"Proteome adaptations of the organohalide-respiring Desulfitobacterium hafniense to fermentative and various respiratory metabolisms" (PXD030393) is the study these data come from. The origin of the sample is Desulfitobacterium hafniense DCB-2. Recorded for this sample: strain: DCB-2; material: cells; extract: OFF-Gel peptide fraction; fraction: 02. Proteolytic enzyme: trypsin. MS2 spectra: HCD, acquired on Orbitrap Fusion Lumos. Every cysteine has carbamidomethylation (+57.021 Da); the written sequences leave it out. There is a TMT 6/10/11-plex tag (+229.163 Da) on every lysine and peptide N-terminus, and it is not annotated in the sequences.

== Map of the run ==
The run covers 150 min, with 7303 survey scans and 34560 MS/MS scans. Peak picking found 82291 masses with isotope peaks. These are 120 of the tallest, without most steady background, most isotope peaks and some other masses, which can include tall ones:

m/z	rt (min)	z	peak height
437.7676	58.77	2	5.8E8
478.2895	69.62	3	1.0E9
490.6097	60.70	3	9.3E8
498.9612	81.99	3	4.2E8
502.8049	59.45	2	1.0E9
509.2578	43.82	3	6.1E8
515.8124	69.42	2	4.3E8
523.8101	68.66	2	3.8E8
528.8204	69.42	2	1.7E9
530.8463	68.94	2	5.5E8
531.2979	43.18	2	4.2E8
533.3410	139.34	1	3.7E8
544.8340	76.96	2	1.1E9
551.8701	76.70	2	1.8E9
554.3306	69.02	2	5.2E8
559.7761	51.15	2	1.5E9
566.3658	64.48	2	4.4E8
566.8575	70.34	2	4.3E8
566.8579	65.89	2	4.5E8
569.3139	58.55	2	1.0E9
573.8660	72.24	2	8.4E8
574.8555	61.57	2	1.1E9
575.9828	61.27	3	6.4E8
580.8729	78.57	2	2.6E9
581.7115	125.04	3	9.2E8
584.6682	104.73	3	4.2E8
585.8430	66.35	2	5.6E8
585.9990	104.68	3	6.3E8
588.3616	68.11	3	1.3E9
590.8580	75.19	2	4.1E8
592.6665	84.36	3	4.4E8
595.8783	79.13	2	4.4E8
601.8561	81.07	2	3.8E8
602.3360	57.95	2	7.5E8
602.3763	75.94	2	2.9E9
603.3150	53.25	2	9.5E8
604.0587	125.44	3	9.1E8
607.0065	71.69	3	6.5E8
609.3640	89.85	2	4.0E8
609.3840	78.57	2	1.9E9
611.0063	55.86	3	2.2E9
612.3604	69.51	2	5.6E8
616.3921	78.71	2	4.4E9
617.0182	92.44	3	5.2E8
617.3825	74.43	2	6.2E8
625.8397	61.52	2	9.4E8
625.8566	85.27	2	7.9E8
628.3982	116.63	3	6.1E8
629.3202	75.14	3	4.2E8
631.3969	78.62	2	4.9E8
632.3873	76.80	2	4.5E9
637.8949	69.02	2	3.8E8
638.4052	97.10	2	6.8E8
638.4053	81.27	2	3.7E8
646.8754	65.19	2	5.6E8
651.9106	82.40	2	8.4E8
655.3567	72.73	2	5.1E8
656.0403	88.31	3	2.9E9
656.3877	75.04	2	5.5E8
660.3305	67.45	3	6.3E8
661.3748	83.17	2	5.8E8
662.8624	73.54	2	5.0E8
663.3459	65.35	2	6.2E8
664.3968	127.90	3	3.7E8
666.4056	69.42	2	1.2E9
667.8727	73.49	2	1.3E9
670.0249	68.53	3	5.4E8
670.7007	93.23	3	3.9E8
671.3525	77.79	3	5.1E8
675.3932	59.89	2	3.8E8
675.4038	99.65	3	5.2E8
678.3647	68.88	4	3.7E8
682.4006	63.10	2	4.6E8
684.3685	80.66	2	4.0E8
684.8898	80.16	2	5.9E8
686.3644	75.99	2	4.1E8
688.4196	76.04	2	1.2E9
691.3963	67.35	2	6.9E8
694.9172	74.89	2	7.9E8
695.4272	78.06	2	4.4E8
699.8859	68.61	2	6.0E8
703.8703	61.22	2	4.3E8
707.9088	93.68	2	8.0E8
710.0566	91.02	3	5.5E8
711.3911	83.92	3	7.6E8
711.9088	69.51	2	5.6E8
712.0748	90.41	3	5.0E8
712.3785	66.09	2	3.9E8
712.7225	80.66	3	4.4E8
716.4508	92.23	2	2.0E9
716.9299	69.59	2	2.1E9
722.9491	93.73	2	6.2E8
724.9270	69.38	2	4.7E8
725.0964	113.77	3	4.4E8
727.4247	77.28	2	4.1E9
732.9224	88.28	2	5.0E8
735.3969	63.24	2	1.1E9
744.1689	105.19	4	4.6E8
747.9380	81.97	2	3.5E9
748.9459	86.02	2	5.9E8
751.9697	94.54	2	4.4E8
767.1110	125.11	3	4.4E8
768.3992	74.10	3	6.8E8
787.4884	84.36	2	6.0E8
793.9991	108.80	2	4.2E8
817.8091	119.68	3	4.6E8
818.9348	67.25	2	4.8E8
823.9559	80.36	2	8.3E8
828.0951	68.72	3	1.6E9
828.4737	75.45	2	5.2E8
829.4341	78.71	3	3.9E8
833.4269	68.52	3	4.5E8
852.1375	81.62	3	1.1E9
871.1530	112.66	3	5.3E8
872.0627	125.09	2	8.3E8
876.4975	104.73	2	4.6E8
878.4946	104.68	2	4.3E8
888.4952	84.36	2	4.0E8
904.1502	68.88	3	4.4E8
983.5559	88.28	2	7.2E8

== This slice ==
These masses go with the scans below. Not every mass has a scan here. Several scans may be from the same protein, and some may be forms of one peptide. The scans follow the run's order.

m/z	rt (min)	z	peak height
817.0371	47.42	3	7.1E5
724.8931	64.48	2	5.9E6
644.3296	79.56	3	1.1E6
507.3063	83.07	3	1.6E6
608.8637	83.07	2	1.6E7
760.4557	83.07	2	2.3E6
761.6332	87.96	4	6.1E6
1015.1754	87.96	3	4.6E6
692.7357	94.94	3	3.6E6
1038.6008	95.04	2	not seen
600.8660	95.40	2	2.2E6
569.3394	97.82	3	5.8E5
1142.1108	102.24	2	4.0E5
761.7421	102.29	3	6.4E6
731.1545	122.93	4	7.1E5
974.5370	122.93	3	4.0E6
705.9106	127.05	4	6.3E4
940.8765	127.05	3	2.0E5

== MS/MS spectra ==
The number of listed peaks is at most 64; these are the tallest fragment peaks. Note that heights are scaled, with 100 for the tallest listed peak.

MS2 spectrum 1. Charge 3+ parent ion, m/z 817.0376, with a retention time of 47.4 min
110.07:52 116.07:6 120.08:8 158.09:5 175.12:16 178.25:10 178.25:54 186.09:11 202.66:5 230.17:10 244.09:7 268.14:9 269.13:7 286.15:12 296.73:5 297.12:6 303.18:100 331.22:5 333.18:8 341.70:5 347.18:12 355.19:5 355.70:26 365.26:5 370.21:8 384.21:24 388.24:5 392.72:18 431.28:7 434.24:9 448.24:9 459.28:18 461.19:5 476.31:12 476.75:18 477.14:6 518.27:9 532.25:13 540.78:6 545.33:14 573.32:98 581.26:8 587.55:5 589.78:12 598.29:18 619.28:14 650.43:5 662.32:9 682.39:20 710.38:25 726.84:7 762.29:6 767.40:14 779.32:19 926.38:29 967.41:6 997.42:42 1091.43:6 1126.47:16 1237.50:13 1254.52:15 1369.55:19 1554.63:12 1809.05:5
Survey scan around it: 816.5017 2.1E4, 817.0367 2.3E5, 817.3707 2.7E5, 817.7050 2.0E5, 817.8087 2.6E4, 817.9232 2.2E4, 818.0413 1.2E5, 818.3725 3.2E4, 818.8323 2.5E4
Marked peaks: 175.12 -> y1, 303.18 -> y2, 532.25 -> y5, 619.28 -> y6, 779.32 -> y7, 926.38 -> y8, 997.42 -> y9, 1126.47 -> y10, 1254.52 -> y11, 1369.55 -> y12, 1554.63 -> y14, 331.22 -> b1, 388.24 -> b2, 459.28 -> b3, 573.32 -> b4, 710.38 -> b5, 355.70 -> b5++, 767.40 -> b6, 384.21 -> b6++, 448.24 -> b7++, 476.75 -> b8++, 540.78 -> b9++, 598.29 -> b10++, 662.32 -> b11++, 726.84 -> b12++, 158.09 -> y1-NH3, 286.15 -> y2-NH3, 762.29 -> y7-NH3, 1237.50 -> y11-NH3, 347.18 -> b5-NH3++, 589.78 -> b10-NH3++, 431.28 -> a3, 545.33 -> a4, 682.39 -> a5, 186.09 -> internal-AN, 244.09 -> internal-QD, 110.07 -> imm(H), 120.08 -> imm(F), 230.17 -> intact tag
Proposed sequence: TGANHGQGQDQEAFCSGGDQR, probability 99%

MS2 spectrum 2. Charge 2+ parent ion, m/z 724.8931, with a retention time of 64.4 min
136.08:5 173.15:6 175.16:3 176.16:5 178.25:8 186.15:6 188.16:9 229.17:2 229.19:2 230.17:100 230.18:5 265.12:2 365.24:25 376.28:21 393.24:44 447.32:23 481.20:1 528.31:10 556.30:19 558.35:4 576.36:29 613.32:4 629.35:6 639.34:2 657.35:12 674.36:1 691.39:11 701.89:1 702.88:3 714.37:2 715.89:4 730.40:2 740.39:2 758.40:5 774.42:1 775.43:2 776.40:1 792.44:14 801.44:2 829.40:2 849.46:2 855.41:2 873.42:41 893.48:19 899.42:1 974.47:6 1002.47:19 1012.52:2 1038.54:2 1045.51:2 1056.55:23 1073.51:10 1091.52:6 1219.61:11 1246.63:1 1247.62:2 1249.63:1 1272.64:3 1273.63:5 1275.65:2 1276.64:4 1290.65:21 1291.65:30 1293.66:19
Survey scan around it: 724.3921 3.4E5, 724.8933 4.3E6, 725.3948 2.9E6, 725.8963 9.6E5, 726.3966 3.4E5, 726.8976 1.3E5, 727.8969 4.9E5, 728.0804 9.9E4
Marked peaks: 376.28 -> y1, 447.32 -> y2, 576.36 -> y3, 691.39 -> y4, 792.44 -> y5, 893.48 -> y6, 1056.55 -> y7, 393.24 -> b1, 556.30 -> b2, 657.35 -> b3, 758.40 -> b4, 873.42 -> b5, 1002.47 -> b6, 1073.51 -> b7, 558.35 -> y3-H2O, 674.36 -> y4-NH3, 774.42 -> y5-H2O, 1038.54 -> y7-H2O, 639.34 -> b3-H2O, 740.39 -> b4-H2O, 855.41 -> b5-H2O, 365.24 -> a1, 528.31 -> a2, 629.35 -> a3, 730.40 -> a4, 974.47 -> a6, 1045.51 -> a7, 715.89 -> parent-H2O++, 265.12 -> internal-YT, 481.20 -> internal-YTTD, 136.08 -> imm(Y), 230.17 -> intact tag
Proposed sequence: YYTTDEAK, probability 99%

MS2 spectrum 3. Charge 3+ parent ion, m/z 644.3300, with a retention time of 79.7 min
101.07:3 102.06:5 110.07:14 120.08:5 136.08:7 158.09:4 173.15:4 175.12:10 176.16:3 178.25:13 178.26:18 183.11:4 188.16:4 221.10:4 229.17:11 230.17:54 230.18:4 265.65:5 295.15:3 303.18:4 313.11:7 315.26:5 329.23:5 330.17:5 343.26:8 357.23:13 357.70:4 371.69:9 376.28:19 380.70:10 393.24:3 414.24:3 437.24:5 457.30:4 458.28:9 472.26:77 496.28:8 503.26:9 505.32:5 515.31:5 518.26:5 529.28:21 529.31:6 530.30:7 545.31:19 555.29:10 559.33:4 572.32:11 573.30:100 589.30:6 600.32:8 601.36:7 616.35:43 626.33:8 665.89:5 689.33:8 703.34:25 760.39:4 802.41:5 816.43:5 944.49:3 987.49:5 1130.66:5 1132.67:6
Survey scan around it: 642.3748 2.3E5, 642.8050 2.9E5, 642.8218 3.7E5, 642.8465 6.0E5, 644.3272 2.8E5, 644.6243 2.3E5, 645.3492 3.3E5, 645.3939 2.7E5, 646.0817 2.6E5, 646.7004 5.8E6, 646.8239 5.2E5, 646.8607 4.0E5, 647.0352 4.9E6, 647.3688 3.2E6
Marked peaks: 175.12 -> y1, 303.18 -> y2, 503.26 -> y4, 689.33 -> y6, 802.41 -> y7, 987.49 -> y9, 518.26 -> b2, 589.30 -> b3, 703.34 -> b4, 816.43 -> b5, 944.49 -> b6, 158.09 -> y1-NH3, 101.07 -> imm(Q), 102.06 -> imm(E), 230.17 -> intact tag
Proposed sequence: QCANLQNAIADAEQR, probability 90%

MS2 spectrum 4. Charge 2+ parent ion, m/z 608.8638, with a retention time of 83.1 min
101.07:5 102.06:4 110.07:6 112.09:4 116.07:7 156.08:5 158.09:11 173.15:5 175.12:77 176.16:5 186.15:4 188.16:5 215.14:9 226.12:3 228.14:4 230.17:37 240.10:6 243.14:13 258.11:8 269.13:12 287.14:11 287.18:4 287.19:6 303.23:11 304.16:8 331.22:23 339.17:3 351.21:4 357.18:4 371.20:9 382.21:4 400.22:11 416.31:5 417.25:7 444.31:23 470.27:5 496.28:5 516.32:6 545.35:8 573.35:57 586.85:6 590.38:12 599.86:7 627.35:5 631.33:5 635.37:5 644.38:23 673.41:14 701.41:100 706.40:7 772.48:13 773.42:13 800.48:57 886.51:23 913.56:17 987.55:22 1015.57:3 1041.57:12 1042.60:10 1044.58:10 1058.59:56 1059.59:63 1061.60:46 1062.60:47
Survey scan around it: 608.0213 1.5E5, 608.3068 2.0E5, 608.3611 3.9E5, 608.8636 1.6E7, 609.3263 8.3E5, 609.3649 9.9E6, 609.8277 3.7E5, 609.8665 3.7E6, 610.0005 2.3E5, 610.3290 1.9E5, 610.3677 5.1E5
Marked peaks: 175.12 -> y1, 304.16 -> y2, 417.25 -> y3, 516.32 -> y4, 644.38 -> y5, 773.42 -> y6, 886.51 -> y7, 331.22 -> b1, 444.31 -> b2, 573.35 -> b3, 701.41 -> b4, 800.48 -> b5, 913.56 -> b6, 1042.60 -> b7, 158.09 -> y1-NH3, 287.14 -> y2-NH3, 400.22 -> y3-NH3, 627.35 -> y5-NH3, 303.23 -> a1, 416.31 -> a2, 545.35 -> a3, 673.41 -> a4, 772.48 -> a5, 599.86 -> parent-H2O++, 215.14 -> internal-LE-CO, 228.14 -> internal-QV, 240.10 -> internal-EQ-H2O, 243.14 -> internal-LE, 258.11 -> internal-EQ, 339.17 -> internal-EQV-H2O, 357.18 -> internal-EQV, 371.20 -> internal-LEQ, 470.27 -> internal-LEQV, 101.07 -> imm(Q), 102.06 -> imm(E), 112.09 -> imm(R-NH3), 230.17 -> intact tag
Proposed sequence: TLEQVLER, probability 99%

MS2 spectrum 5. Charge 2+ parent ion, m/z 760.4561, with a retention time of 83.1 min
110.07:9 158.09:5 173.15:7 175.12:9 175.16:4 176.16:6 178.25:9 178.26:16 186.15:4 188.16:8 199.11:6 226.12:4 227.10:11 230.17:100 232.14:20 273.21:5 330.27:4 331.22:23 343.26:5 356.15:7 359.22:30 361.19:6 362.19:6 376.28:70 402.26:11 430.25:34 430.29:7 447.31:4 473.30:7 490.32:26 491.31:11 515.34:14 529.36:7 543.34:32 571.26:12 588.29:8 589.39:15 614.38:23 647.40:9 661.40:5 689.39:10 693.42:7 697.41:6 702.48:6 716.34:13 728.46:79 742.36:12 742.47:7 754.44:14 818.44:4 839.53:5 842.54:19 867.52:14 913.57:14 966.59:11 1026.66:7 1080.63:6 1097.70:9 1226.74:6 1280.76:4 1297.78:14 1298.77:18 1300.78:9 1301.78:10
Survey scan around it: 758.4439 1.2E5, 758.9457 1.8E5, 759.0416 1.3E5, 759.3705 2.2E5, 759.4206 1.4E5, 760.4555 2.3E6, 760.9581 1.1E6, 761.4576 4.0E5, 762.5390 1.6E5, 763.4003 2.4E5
Marked peaks: 376.28 -> y1, 490.32 -> y2, 589.39 -> y3, 702.48 -> y4, 359.22 -> b1, 430.25 -> b2, 543.34 -> b3, 614.38 -> b4, 818.44 -> b6, 473.30 -> y2-NH3, 742.47 -> y5-NH3, 842.54 -> y6-CH4SO, 913.57 -> y7-CH4SO, 1026.66 -> y8-CH4SO, 1097.70 -> y9-CH4SO, 697.41 -> b5-CH4SO, 754.44 -> b6-CH4SO, 867.52 -> b7-CH4SO, 966.59 -> b8-CH4SO, 1080.63 -> b9-CH4SO, 331.22 -> a1, 402.26 -> a2, 515.34 -> a3, 728.46 -> parent-CH4SO++, 230.17 -> intact tag
Proposed sequence: EALAM[Oxidation]GLVNK, probability 99%

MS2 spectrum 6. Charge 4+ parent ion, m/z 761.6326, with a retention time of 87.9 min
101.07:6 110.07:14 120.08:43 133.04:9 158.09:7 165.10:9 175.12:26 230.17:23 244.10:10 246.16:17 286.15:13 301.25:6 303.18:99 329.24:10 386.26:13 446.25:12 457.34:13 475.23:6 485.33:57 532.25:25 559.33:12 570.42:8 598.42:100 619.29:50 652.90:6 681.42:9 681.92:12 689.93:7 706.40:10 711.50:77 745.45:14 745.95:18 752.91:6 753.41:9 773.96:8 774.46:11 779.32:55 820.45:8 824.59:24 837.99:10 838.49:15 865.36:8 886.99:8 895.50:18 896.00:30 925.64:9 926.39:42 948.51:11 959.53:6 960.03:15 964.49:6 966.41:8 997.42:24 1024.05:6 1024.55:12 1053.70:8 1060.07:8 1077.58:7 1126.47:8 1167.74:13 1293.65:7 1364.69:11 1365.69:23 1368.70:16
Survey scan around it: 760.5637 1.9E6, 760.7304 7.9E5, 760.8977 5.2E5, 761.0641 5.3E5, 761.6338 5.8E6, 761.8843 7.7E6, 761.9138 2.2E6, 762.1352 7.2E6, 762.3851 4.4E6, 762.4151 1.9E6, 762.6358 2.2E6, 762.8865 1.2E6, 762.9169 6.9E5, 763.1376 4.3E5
Against scan 1, the neutral mass is about 594.41 Da heavier. Recurring here: scan 1's y1, y2, y5, y6, y7, y8, y9 and y10. Moved by the same mass, divided by the ion's charge: scan 1's b1 to 925.64 (b7 here), b3 to 1053.70 (b9 here), b4 to 1167.74 (b10 here), b5++ to 652.90 (b11++ here), b6++ to 681.42 (b12++ here).
Marked peaks: 175.12 -> y1, 303.18 -> y2, 475.23 -> y4, 532.25 -> y5, 619.29 -> y6, 779.32 -> y7, 926.39 -> y8, 997.42 -> y9, 1126.47 -> y10, 329.24 -> b1, 386.26 -> b2, 485.33 -> b3, 598.42 -> b4, 711.50 -> b5, 824.59 -> b6, 925.64 -> b7, 1053.70 -> b9, 1167.74 -> b10, 652.90 -> b11++, 681.42 -> b12++, 745.45 -> b13++, 773.96 -> b14++, 837.99 -> b15++, 895.50 -> b16++, 959.53 -> b17++, 1024.05 -> b18++, 158.09 -> y1-NH3, 286.15 -> y2-NH3, 886.99 -> b16-NH3++, 301.25 -> a1, 457.34 -> a3, 570.42 -> a4, 244.10 -> internal-QD, 101.07 -> imm(Q), 110.07 -> imm(H), 120.08 -> imm(F), 133.04 -> imm(C(cam)), 230.17 -> intact tag, 681.92 -> b12++ isotope, 745.95 -> b13++ isotope, 774.46 -> b14++ isotope, 838.49 -> b15++ isotope, 896.00 -> b16++ isotope, 960.03 -> b17++ isotope, 1024.55 -> b18++ isotope
Proposed sequence: VGVIILTGANHGQGQDQEAFCSGGDQR, probability 99%

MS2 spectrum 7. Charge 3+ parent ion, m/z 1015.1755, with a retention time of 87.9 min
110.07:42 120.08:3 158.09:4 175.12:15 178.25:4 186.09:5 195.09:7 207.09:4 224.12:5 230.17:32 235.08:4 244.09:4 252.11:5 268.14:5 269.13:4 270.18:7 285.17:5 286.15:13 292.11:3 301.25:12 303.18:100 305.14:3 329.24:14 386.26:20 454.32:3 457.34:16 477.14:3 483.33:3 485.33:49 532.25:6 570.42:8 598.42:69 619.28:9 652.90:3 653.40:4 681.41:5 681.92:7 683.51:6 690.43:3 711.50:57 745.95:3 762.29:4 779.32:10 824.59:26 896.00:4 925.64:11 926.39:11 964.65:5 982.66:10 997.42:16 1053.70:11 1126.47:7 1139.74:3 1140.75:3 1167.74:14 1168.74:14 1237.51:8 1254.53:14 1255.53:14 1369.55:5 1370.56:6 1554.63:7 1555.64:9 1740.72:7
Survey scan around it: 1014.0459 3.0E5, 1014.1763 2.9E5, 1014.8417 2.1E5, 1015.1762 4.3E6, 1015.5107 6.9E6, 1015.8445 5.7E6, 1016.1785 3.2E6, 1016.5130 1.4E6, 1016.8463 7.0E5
The same neutral mass as scan 6, at another charge and at about the same time. Recurring here: scan 6's y1, y2, y5, y6, y7, y8, y9 and y10.
Marked peaks: 175.12 -> y1, 303.18 -> y2, 532.25 -> y5, 619.28 -> y6, 779.32 -> y7, 926.39 -> y8, 997.42 -> y9, 1126.47 -> y10, 1254.53 -> y11, 1369.55 -> y12, 1554.63 -> y14, 329.24 -> b1, 386.26 -> b2, 485.33 -> b3, 598.42 -> b4, 711.50 -> b5, 824.59 -> b6, 925.64 -> b7, 982.66 -> b8, 1053.70 -> b9, 1167.74 -> b10, 652.90 -> b11++, 681.41 -> b12++, 158.09 -> y1-NH3, 285.17 -> y2-H2O, 286.15 -> y2-NH3, 762.29 -> y7-NH3, 1237.51 -> y11-NH3, 964.65 -> b8-H2O, 301.25 -> a1, 457.34 -> a3, 570.42 -> a4, 683.51 -> a5, 1139.74 -> a10, 186.09 -> internal-AN, 195.09 -> internal-HG, 224.12 -> internal-NH-CO, 244.09 -> internal-QD, 252.11 -> internal-NH, 270.18 -> internal-GVI, 110.07 -> imm(H), 120.08 -> imm(F), 230.17 -> intact tag, 653.40 -> b11++ isotope, 681.92 -> b12++ isotope, 1140.75 -> a10 isotope, 1168.74 -> b10 isotope, 1255.53 -> y11 isotope, 1370.56 -> y12 isotope, 1555.64 -> y14 isotope
Proposed sequence: VGVIILTGANHGQGQDQEAFCSGGDQR, probability 99%

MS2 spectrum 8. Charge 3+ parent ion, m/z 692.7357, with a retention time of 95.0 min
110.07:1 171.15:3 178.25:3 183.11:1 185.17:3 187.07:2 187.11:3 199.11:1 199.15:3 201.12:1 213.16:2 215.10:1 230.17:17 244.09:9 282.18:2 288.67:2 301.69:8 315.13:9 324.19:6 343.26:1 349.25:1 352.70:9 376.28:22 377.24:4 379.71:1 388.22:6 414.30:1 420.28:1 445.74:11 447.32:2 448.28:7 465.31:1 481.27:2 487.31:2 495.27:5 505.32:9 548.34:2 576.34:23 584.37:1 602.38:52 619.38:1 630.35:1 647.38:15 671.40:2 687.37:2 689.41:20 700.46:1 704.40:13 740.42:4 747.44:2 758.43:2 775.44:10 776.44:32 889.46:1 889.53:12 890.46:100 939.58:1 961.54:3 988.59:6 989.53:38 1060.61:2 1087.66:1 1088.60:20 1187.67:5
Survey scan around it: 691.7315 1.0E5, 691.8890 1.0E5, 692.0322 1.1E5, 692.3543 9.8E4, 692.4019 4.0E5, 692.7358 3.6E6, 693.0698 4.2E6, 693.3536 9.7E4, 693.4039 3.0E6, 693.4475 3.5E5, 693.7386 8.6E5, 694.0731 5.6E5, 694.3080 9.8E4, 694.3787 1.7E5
Marked peaks: 376.28 -> y1, 505.32 -> y2, 602.38 -> y3, 301.69 -> y3++, 689.41 -> y4, 776.44 -> y5, 889.53 -> y6, 988.59 -> y7, 1087.66 -> y8, 377.24 -> b1, 448.28 -> b2, 576.34 -> b3, 647.38 -> b4, 704.40 -> b5, 775.44 -> b6, 890.46 -> b7, 989.53 -> b8, 1088.60 -> b9, 1187.67 -> b10, 487.31 -> y2-H2O, 584.37 -> y3-H2O, 671.40 -> y4-H2O, 758.43 -> y5-H2O, 630.35 -> b4-NH3, 687.37 -> b5-NH3, 349.25 -> a1, 420.28 -> a2, 548.34 -> a3, 619.38 -> a4, 747.44 -> a6, 961.54 -> a8, 1060.61 -> a9, 171.15 -> internal-VV-CO, 183.11 -> internal-IS-H2O, 185.17 -> internal-VI-CO, 187.07 -> internal-AD, 187.11 -> internal-DV-CO, 199.15 -> internal-VV, 201.12 -> internal-IS, 213.16 -> internal-VI, 215.10 -> internal-DV, 244.09 -> internal-GAD, 315.13 -> internal-AGAD, 230.17 -> intact tag
Proposed sequence: FAQAGADVVVISSPEK, probability 99%

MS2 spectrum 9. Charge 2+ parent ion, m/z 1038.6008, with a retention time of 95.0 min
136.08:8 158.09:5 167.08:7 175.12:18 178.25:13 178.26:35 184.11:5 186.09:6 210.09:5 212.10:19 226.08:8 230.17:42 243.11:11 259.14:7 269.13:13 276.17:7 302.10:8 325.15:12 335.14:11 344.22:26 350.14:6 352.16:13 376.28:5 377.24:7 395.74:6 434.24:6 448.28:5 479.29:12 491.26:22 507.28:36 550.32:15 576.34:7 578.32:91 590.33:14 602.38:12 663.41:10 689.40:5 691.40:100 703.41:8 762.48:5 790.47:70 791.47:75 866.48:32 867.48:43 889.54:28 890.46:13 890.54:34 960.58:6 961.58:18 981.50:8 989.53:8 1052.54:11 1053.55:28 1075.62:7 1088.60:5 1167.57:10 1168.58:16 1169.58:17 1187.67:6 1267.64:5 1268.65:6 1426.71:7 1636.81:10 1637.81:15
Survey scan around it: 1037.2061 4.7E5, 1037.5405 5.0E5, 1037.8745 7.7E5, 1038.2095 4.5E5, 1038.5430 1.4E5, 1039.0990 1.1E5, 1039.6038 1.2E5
The same neutral mass as scan 8, at another charge and at about the same time. Recurring here: scan 8's b3, b7, b8, b9, b10, y1, y3 and y4.
Marked peaks: 376.28 -> y1, 602.38 -> y3, 689.40 -> y4, 377.24 -> b1, 448.28 -> b2, 576.34 -> b3, 890.46 -> b7, 989.53 -> b8, 1088.60 -> b9, 1187.67 -> b10, 230.17 -> intact tag
Proposed sequence: FAQAGADVVVISSPEK, probability 90%

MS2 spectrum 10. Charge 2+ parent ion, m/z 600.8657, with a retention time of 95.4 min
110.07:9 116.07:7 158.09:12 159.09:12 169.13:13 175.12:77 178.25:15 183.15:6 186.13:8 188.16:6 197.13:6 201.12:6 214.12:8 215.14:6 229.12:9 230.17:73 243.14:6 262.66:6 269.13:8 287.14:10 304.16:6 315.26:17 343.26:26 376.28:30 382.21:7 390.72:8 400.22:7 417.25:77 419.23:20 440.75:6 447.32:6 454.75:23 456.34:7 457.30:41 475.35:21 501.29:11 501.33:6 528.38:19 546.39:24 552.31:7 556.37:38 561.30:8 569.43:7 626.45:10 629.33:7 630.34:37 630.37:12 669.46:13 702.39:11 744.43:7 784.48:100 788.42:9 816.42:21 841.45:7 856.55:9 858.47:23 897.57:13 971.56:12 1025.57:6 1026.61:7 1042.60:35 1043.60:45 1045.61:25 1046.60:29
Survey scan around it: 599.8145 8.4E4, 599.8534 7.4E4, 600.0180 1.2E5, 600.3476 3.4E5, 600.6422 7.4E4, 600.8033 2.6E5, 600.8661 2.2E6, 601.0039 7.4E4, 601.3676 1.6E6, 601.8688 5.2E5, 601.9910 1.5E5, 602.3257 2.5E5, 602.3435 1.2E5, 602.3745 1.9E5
Marked peaks: 175.12 -> y1, 304.16 -> y2, 417.25 -> y3, 744.43 -> y6, 858.47 -> y7, 343.26 -> b1, 457.30 -> b2, 556.37 -> b3, 669.46 -> b4, 784.48 -> b5, 897.57 -> b6, 1026.61 -> b7, 158.09 -> y1-NH3, 287.14 -> y2-NH3, 400.22 -> y3-NH3, 841.45 -> y7-NH3, 315.26 -> a1, 528.38 -> a3, 186.13 -> internal-NV-CO, 201.12 -> internal-LD-CO, 214.12 -> internal-NV, 215.14 -> internal-LQ[Deamidated]-CO, 229.12 -> internal-LD, 243.14 -> internal-LQ[Deamidated], 230.17 -> intact tag
Proposed sequence: LNVLDLQ[Deamidated]R, probability 99%

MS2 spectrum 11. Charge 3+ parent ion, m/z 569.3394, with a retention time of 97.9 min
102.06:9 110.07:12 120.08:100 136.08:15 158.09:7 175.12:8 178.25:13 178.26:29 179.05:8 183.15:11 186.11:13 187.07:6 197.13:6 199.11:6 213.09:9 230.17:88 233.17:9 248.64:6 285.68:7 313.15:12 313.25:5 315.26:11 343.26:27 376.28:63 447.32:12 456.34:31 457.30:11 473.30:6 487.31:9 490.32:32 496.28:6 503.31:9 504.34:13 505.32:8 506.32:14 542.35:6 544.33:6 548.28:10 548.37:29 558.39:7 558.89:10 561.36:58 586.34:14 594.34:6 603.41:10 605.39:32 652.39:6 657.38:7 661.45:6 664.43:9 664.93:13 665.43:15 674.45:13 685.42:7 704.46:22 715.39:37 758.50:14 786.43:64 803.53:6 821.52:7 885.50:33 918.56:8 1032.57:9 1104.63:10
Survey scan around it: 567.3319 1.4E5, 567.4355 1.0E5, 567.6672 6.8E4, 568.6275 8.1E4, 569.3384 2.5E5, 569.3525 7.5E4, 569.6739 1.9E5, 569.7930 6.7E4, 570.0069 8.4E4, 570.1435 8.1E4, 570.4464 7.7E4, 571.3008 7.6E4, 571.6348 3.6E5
Marked peaks: 376.28 -> y1, 504.34 -> y2, 561.36 -> y3, 674.45 -> y4, 821.52 -> y5, 457.30 -> b2, 586.34 -> b3, 715.39 -> b4, 786.43 -> b5, 885.50 -> b6, 1032.57 -> b7, 487.31 -> y2-NH3, 544.33 -> y3-NH3, 102.06 -> imm(E), 120.08 -> imm(F), 230.17 -> intact tag
Proposed sequence: NIEEAVFLGQK, probability 98%

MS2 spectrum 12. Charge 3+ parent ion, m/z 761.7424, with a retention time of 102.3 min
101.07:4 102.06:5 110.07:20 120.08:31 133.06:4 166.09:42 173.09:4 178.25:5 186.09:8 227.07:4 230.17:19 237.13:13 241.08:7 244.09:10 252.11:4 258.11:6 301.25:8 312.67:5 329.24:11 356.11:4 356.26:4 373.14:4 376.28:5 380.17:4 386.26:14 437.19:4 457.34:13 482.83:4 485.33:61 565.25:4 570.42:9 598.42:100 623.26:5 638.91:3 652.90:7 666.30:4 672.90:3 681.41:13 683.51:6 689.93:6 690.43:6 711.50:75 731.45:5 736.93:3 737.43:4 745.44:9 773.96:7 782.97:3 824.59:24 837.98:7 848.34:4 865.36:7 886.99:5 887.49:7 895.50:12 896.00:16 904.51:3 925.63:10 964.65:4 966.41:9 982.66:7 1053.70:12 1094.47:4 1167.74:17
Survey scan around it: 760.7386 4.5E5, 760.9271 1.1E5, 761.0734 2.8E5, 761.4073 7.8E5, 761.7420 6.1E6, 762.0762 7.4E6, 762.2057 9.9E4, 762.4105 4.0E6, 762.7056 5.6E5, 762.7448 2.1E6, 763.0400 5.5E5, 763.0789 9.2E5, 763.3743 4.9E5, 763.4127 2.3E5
Compared with scan 6, this peptide measures about 760.30 Da lighter. The peaks in common include scan 6's b9, b10, b11++, b12++, b13++, b14++, b15++ and b16++. Moved by the same mass: scan 6's y8 to 166.09 (y1 here), y9 to 237.13 (y2 here).
Marked peaks: 166.09 -> y1, 237.13 -> y2, 329.24 -> b1, 386.26 -> b2, 485.33 -> b3, 598.42 -> b4, 711.50 -> b5, 824.59 -> b6, 925.63 -> b7, 982.66 -> b8, 1053.70 -> b9, 1167.74 -> b10, 652.90 -> b11++, 681.41 -> b12++, 745.44 -> b13++, 773.96 -> b14++, 837.98 -> b15++, 895.50 -> b16++, 964.65 -> b8-H2O, 672.90 -> b12-NH3++, 736.93 -> b13-NH3++, 886.99 -> b16-NH3++, 301.25 -> a1, 457.34 -> a3, 570.42 -> a4, 683.51 -> a5, 186.09 -> internal-AN, 244.09 -> internal-QD, 252.11 -> internal-NH, 258.11 -> internal-QE, 373.14 -> internal-DQE, 380.17 -> internal-GANH, 437.19 -> internal-NHGQ, 101.07 -> imm(Q), 102.06 -> imm(E), 110.07 -> imm(H), 120.08 -> imm(F), 230.17 -> intact tag, 737.43 -> b13-NH3++ isotope, 887.49 -> b16-NH3++ isotope, 896.00 -> b16++ isotope
Proposed sequence: VGVIILTGANHGQGQDQEAF, probability 99%

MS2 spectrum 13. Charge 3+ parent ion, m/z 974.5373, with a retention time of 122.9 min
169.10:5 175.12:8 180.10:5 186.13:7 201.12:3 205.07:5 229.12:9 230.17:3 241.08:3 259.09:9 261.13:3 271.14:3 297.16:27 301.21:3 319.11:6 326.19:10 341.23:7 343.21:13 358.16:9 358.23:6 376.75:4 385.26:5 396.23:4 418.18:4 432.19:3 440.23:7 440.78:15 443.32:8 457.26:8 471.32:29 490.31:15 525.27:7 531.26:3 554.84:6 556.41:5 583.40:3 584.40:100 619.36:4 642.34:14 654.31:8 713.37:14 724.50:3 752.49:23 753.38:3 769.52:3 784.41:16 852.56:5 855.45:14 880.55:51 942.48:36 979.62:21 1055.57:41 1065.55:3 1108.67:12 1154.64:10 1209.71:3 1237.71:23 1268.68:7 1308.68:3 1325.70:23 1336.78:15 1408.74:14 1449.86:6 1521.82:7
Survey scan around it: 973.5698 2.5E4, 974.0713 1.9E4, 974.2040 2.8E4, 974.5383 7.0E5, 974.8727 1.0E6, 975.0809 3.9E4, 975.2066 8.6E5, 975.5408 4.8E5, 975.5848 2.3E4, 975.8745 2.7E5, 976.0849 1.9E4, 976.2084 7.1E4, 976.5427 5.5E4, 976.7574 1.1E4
Marked peaks: 175.12 -> y1, 343.21 -> y3, 457.26 -> y4, 642.34 -> y6, 713.37 -> y7, 784.41 -> y8, 855.45 -> y9, 942.48 -> y10, 1055.57 -> y11, 1154.64 -> y12, 1268.68 -> y13, 1325.70 -> y14, 301.21 -> b1, 358.23 -> b2, 471.32 -> b3, 584.40 -> b4, 752.49 -> b6, 880.55 -> b7, 979.62 -> b8, 1108.67 -> b9, 1237.71 -> b10, 1336.78 -> b11, 1449.86 -> b12, 326.19 -> y3-NH3, 440.23 -> y4-NH3, 1308.68 -> y14-NH3, 1408.74 -> y15-CH4SO, 1521.82 -> y16-CH4SO, 443.32 -> a3, 556.41 -> a4, 724.50 -> a6, 852.56 -> a7, 1209.71 -> a10, 169.10 -> internal-PA, 201.12 -> internal-LS, 205.07 -> internal-M[Oxidation]G, 229.12 -> internal-VE, 241.08 -> internal-EE-H2O, 259.09 -> internal-EE, 261.13 -> internal-IM[Oxidation], 271.14 -> internal-GNV, 297.16 -> internal-PAQ, 319.11 -> internal-M[Oxidation]GN, 358.16 -> internal-VEE, 396.23 -> internal-PAQV, 418.18 -> internal-M[Oxidation]GNV, 432.19 -> internal-IM[Oxidation]GN, 525.27 -> internal-PAQVE, 654.31 -> internal-PAQVEE, 230.17 -> intact tag
Proposed sequence: AGILPAQVEEVIM[Oxidation]GNVLSAAAGQNPAR, probability 99%

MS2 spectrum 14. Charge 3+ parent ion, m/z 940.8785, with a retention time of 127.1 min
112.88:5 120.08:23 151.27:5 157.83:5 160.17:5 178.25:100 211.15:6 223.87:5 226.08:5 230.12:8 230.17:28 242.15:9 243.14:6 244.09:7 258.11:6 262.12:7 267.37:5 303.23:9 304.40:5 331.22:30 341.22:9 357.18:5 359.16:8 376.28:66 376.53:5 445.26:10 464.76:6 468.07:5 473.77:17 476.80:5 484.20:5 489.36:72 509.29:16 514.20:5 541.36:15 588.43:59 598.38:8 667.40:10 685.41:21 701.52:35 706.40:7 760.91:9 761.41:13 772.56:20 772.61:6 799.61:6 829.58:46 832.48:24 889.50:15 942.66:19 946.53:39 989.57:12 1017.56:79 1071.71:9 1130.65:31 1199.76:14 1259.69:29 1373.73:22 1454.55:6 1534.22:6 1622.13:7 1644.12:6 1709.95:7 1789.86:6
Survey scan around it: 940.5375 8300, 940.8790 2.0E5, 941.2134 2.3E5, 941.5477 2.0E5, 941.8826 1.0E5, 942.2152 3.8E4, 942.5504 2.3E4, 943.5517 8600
Marked peaks: 376.28 -> y1, 489.36 -> y2, 588.43 -> y3, 701.52 -> y4, 772.56 -> y5, 829.58 -> y6, 942.66 -> y7, 1071.71 -> y8, 1199.76 -> y10, 331.22 -> b1, 541.36 -> b3, 598.38 -> b4, 685.41 -> b5, 832.48 -> b6, 889.50 -> b7, 946.53 -> b8, 1017.56 -> b9, 1130.65 -> b10, 1259.69 -> b11, 1373.73 -> b12, 667.40 -> b5-H2O, 303.23 -> a1, 989.57 -> a9, 211.15 -> internal-PL, 226.08 -> internal-EN-H2O, 230.12 -> internal-TGA, 242.15 -> internal-GAL, 243.14 -> internal-LE, 244.09 -> internal-EN, 258.11 -> internal-GAE, 262.12 -> internal-NF, 341.22 -> internal-GAIV, 357.18 -> internal-LEN, 359.16 -> internal-TGAE, 120.08 -> imm(F), 230.17 -> intact tag
Proposed sequence: TPLGSFGGALENFTGAELGAIVIK, probability 99%

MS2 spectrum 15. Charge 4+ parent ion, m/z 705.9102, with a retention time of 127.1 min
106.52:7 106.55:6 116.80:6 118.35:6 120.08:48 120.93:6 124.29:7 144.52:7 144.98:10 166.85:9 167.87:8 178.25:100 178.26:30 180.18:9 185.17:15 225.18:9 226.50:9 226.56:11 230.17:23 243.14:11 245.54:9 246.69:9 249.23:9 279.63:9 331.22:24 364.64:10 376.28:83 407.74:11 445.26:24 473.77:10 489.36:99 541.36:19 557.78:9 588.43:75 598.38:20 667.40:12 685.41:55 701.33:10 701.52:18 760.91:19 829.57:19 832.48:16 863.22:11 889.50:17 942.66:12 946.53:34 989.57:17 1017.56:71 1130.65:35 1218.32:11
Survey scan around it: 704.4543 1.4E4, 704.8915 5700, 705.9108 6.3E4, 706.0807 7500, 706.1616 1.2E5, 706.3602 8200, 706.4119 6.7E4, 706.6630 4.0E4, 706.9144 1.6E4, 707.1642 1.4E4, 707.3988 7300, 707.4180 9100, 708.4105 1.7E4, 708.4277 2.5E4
The same neutral mass as scan 14, in a different charge state and at about the same time. Shared peaks include that scan's b9, b10, y1, y2, y3, y4, y6 and y7.
Marked peaks: 376.28 -> y1, 489.36 -> y2, 588.43 -> y3, 701.52 -> y4, 829.57 -> y6, 942.66 -> y7, 331.22 -> b1, 541.36 -> b3, 598.38 -> b4, 685.41 -> b5, 832.48 -> b6, 889.50 -> b7, 946.53 -> b8, 1017.56 -> b9, 1130.65 -> b10, 667.40 -> b5-H2O, 989.57 -> a9, 243.14 -> internal-LE, 120.08 -> imm(F), 230.17 -> intact tag
Proposed sequence: TPLGSFGGALENFTGAELGAIVIK, probability 99%

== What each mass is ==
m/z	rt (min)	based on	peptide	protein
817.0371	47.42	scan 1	TGANHGQGQDQEAFCSGGDQR	menB
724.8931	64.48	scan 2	YYTTDEAK	menB
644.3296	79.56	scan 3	QCANLQNAIADAEQR	KRT5 of Homo sapiens (or a close relative), a contaminant
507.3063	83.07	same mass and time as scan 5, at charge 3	EALAM[Oxidation]GLVNK	menB
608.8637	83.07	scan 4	TLEQVLER	Molybdopterin-guanine dinucleotide biosynthesis protein B (B8FTL4)
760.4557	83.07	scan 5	EALAM[Oxidation]GLVNK	menB
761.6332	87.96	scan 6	VGVIILTGANHGQGQDQEAFCSGGDQR	menB
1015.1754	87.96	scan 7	VGVIILTGANHGQGQDQEAFCSGGDQR	menB
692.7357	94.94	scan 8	FAQAGADVVVISSPEK	Molybdopterin-guanine dinucleotide biosynthesis protein B (B8FTL4)
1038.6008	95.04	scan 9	FAQAGADVVVISSPEK	Molybdopterin-guanine dinucleotide biosynthesis protein B (B8FTL4)
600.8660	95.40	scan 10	LNVLDLQ[Deamidated]R	menB
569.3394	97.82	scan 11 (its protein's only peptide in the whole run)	NIEEAVFLGQK	ABC transporter related (B8FW71) (rests on one peptide)
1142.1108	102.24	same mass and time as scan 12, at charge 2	VGVIILTGANHGQGQDQEAF	menB
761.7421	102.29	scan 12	VGVIILTGANHGQGQDQEAF	menB
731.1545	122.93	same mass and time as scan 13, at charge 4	AGILPAQVEEVIM[Oxidation]GNVLSAAAGQNPAR	Acetyl-CoA acetyltransferase (B8FXG1)
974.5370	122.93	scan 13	AGILPAQVEEVIM[Oxidation]GNVLSAAAGQNPAR	Acetyl-CoA acetyltransferase (B8FXG1)
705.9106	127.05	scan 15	TPLGSFGGALENFTGAELGAIVIK	Acetyl-CoA acetyltransferase (B8FXG1)
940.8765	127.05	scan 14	TPLGSFGGALENFTGAELGAIVIK	Acetyl-CoA acetyltransferase (B8FXG1)

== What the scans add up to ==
- Scans 1, 2, 5, 6, 7, 10 and 12: 6 peptides of 1,4-dihydroxy-2-naphthoyl-CoA synthase (menB, B8FTZ0). These scans cover residues 58-84, 100-107, 188-197 and 251-258 of its 279 residues.
- Scans 4, 8 and 9: 2 peptides of Molybdopterin-guanine dinucleotide biosynthesis protein B (Dhaf_4097, B8FTL4). These scans cover residues 56-71 and 83-90 of its 163 residues.
- Scans 13, 14 and 15: 2 peptides of Acetyl-CoA acetyltransferase (Dhaf_2857, B8FXG1). These scans cover residues 12-35 and 41-67 of its 392 residues.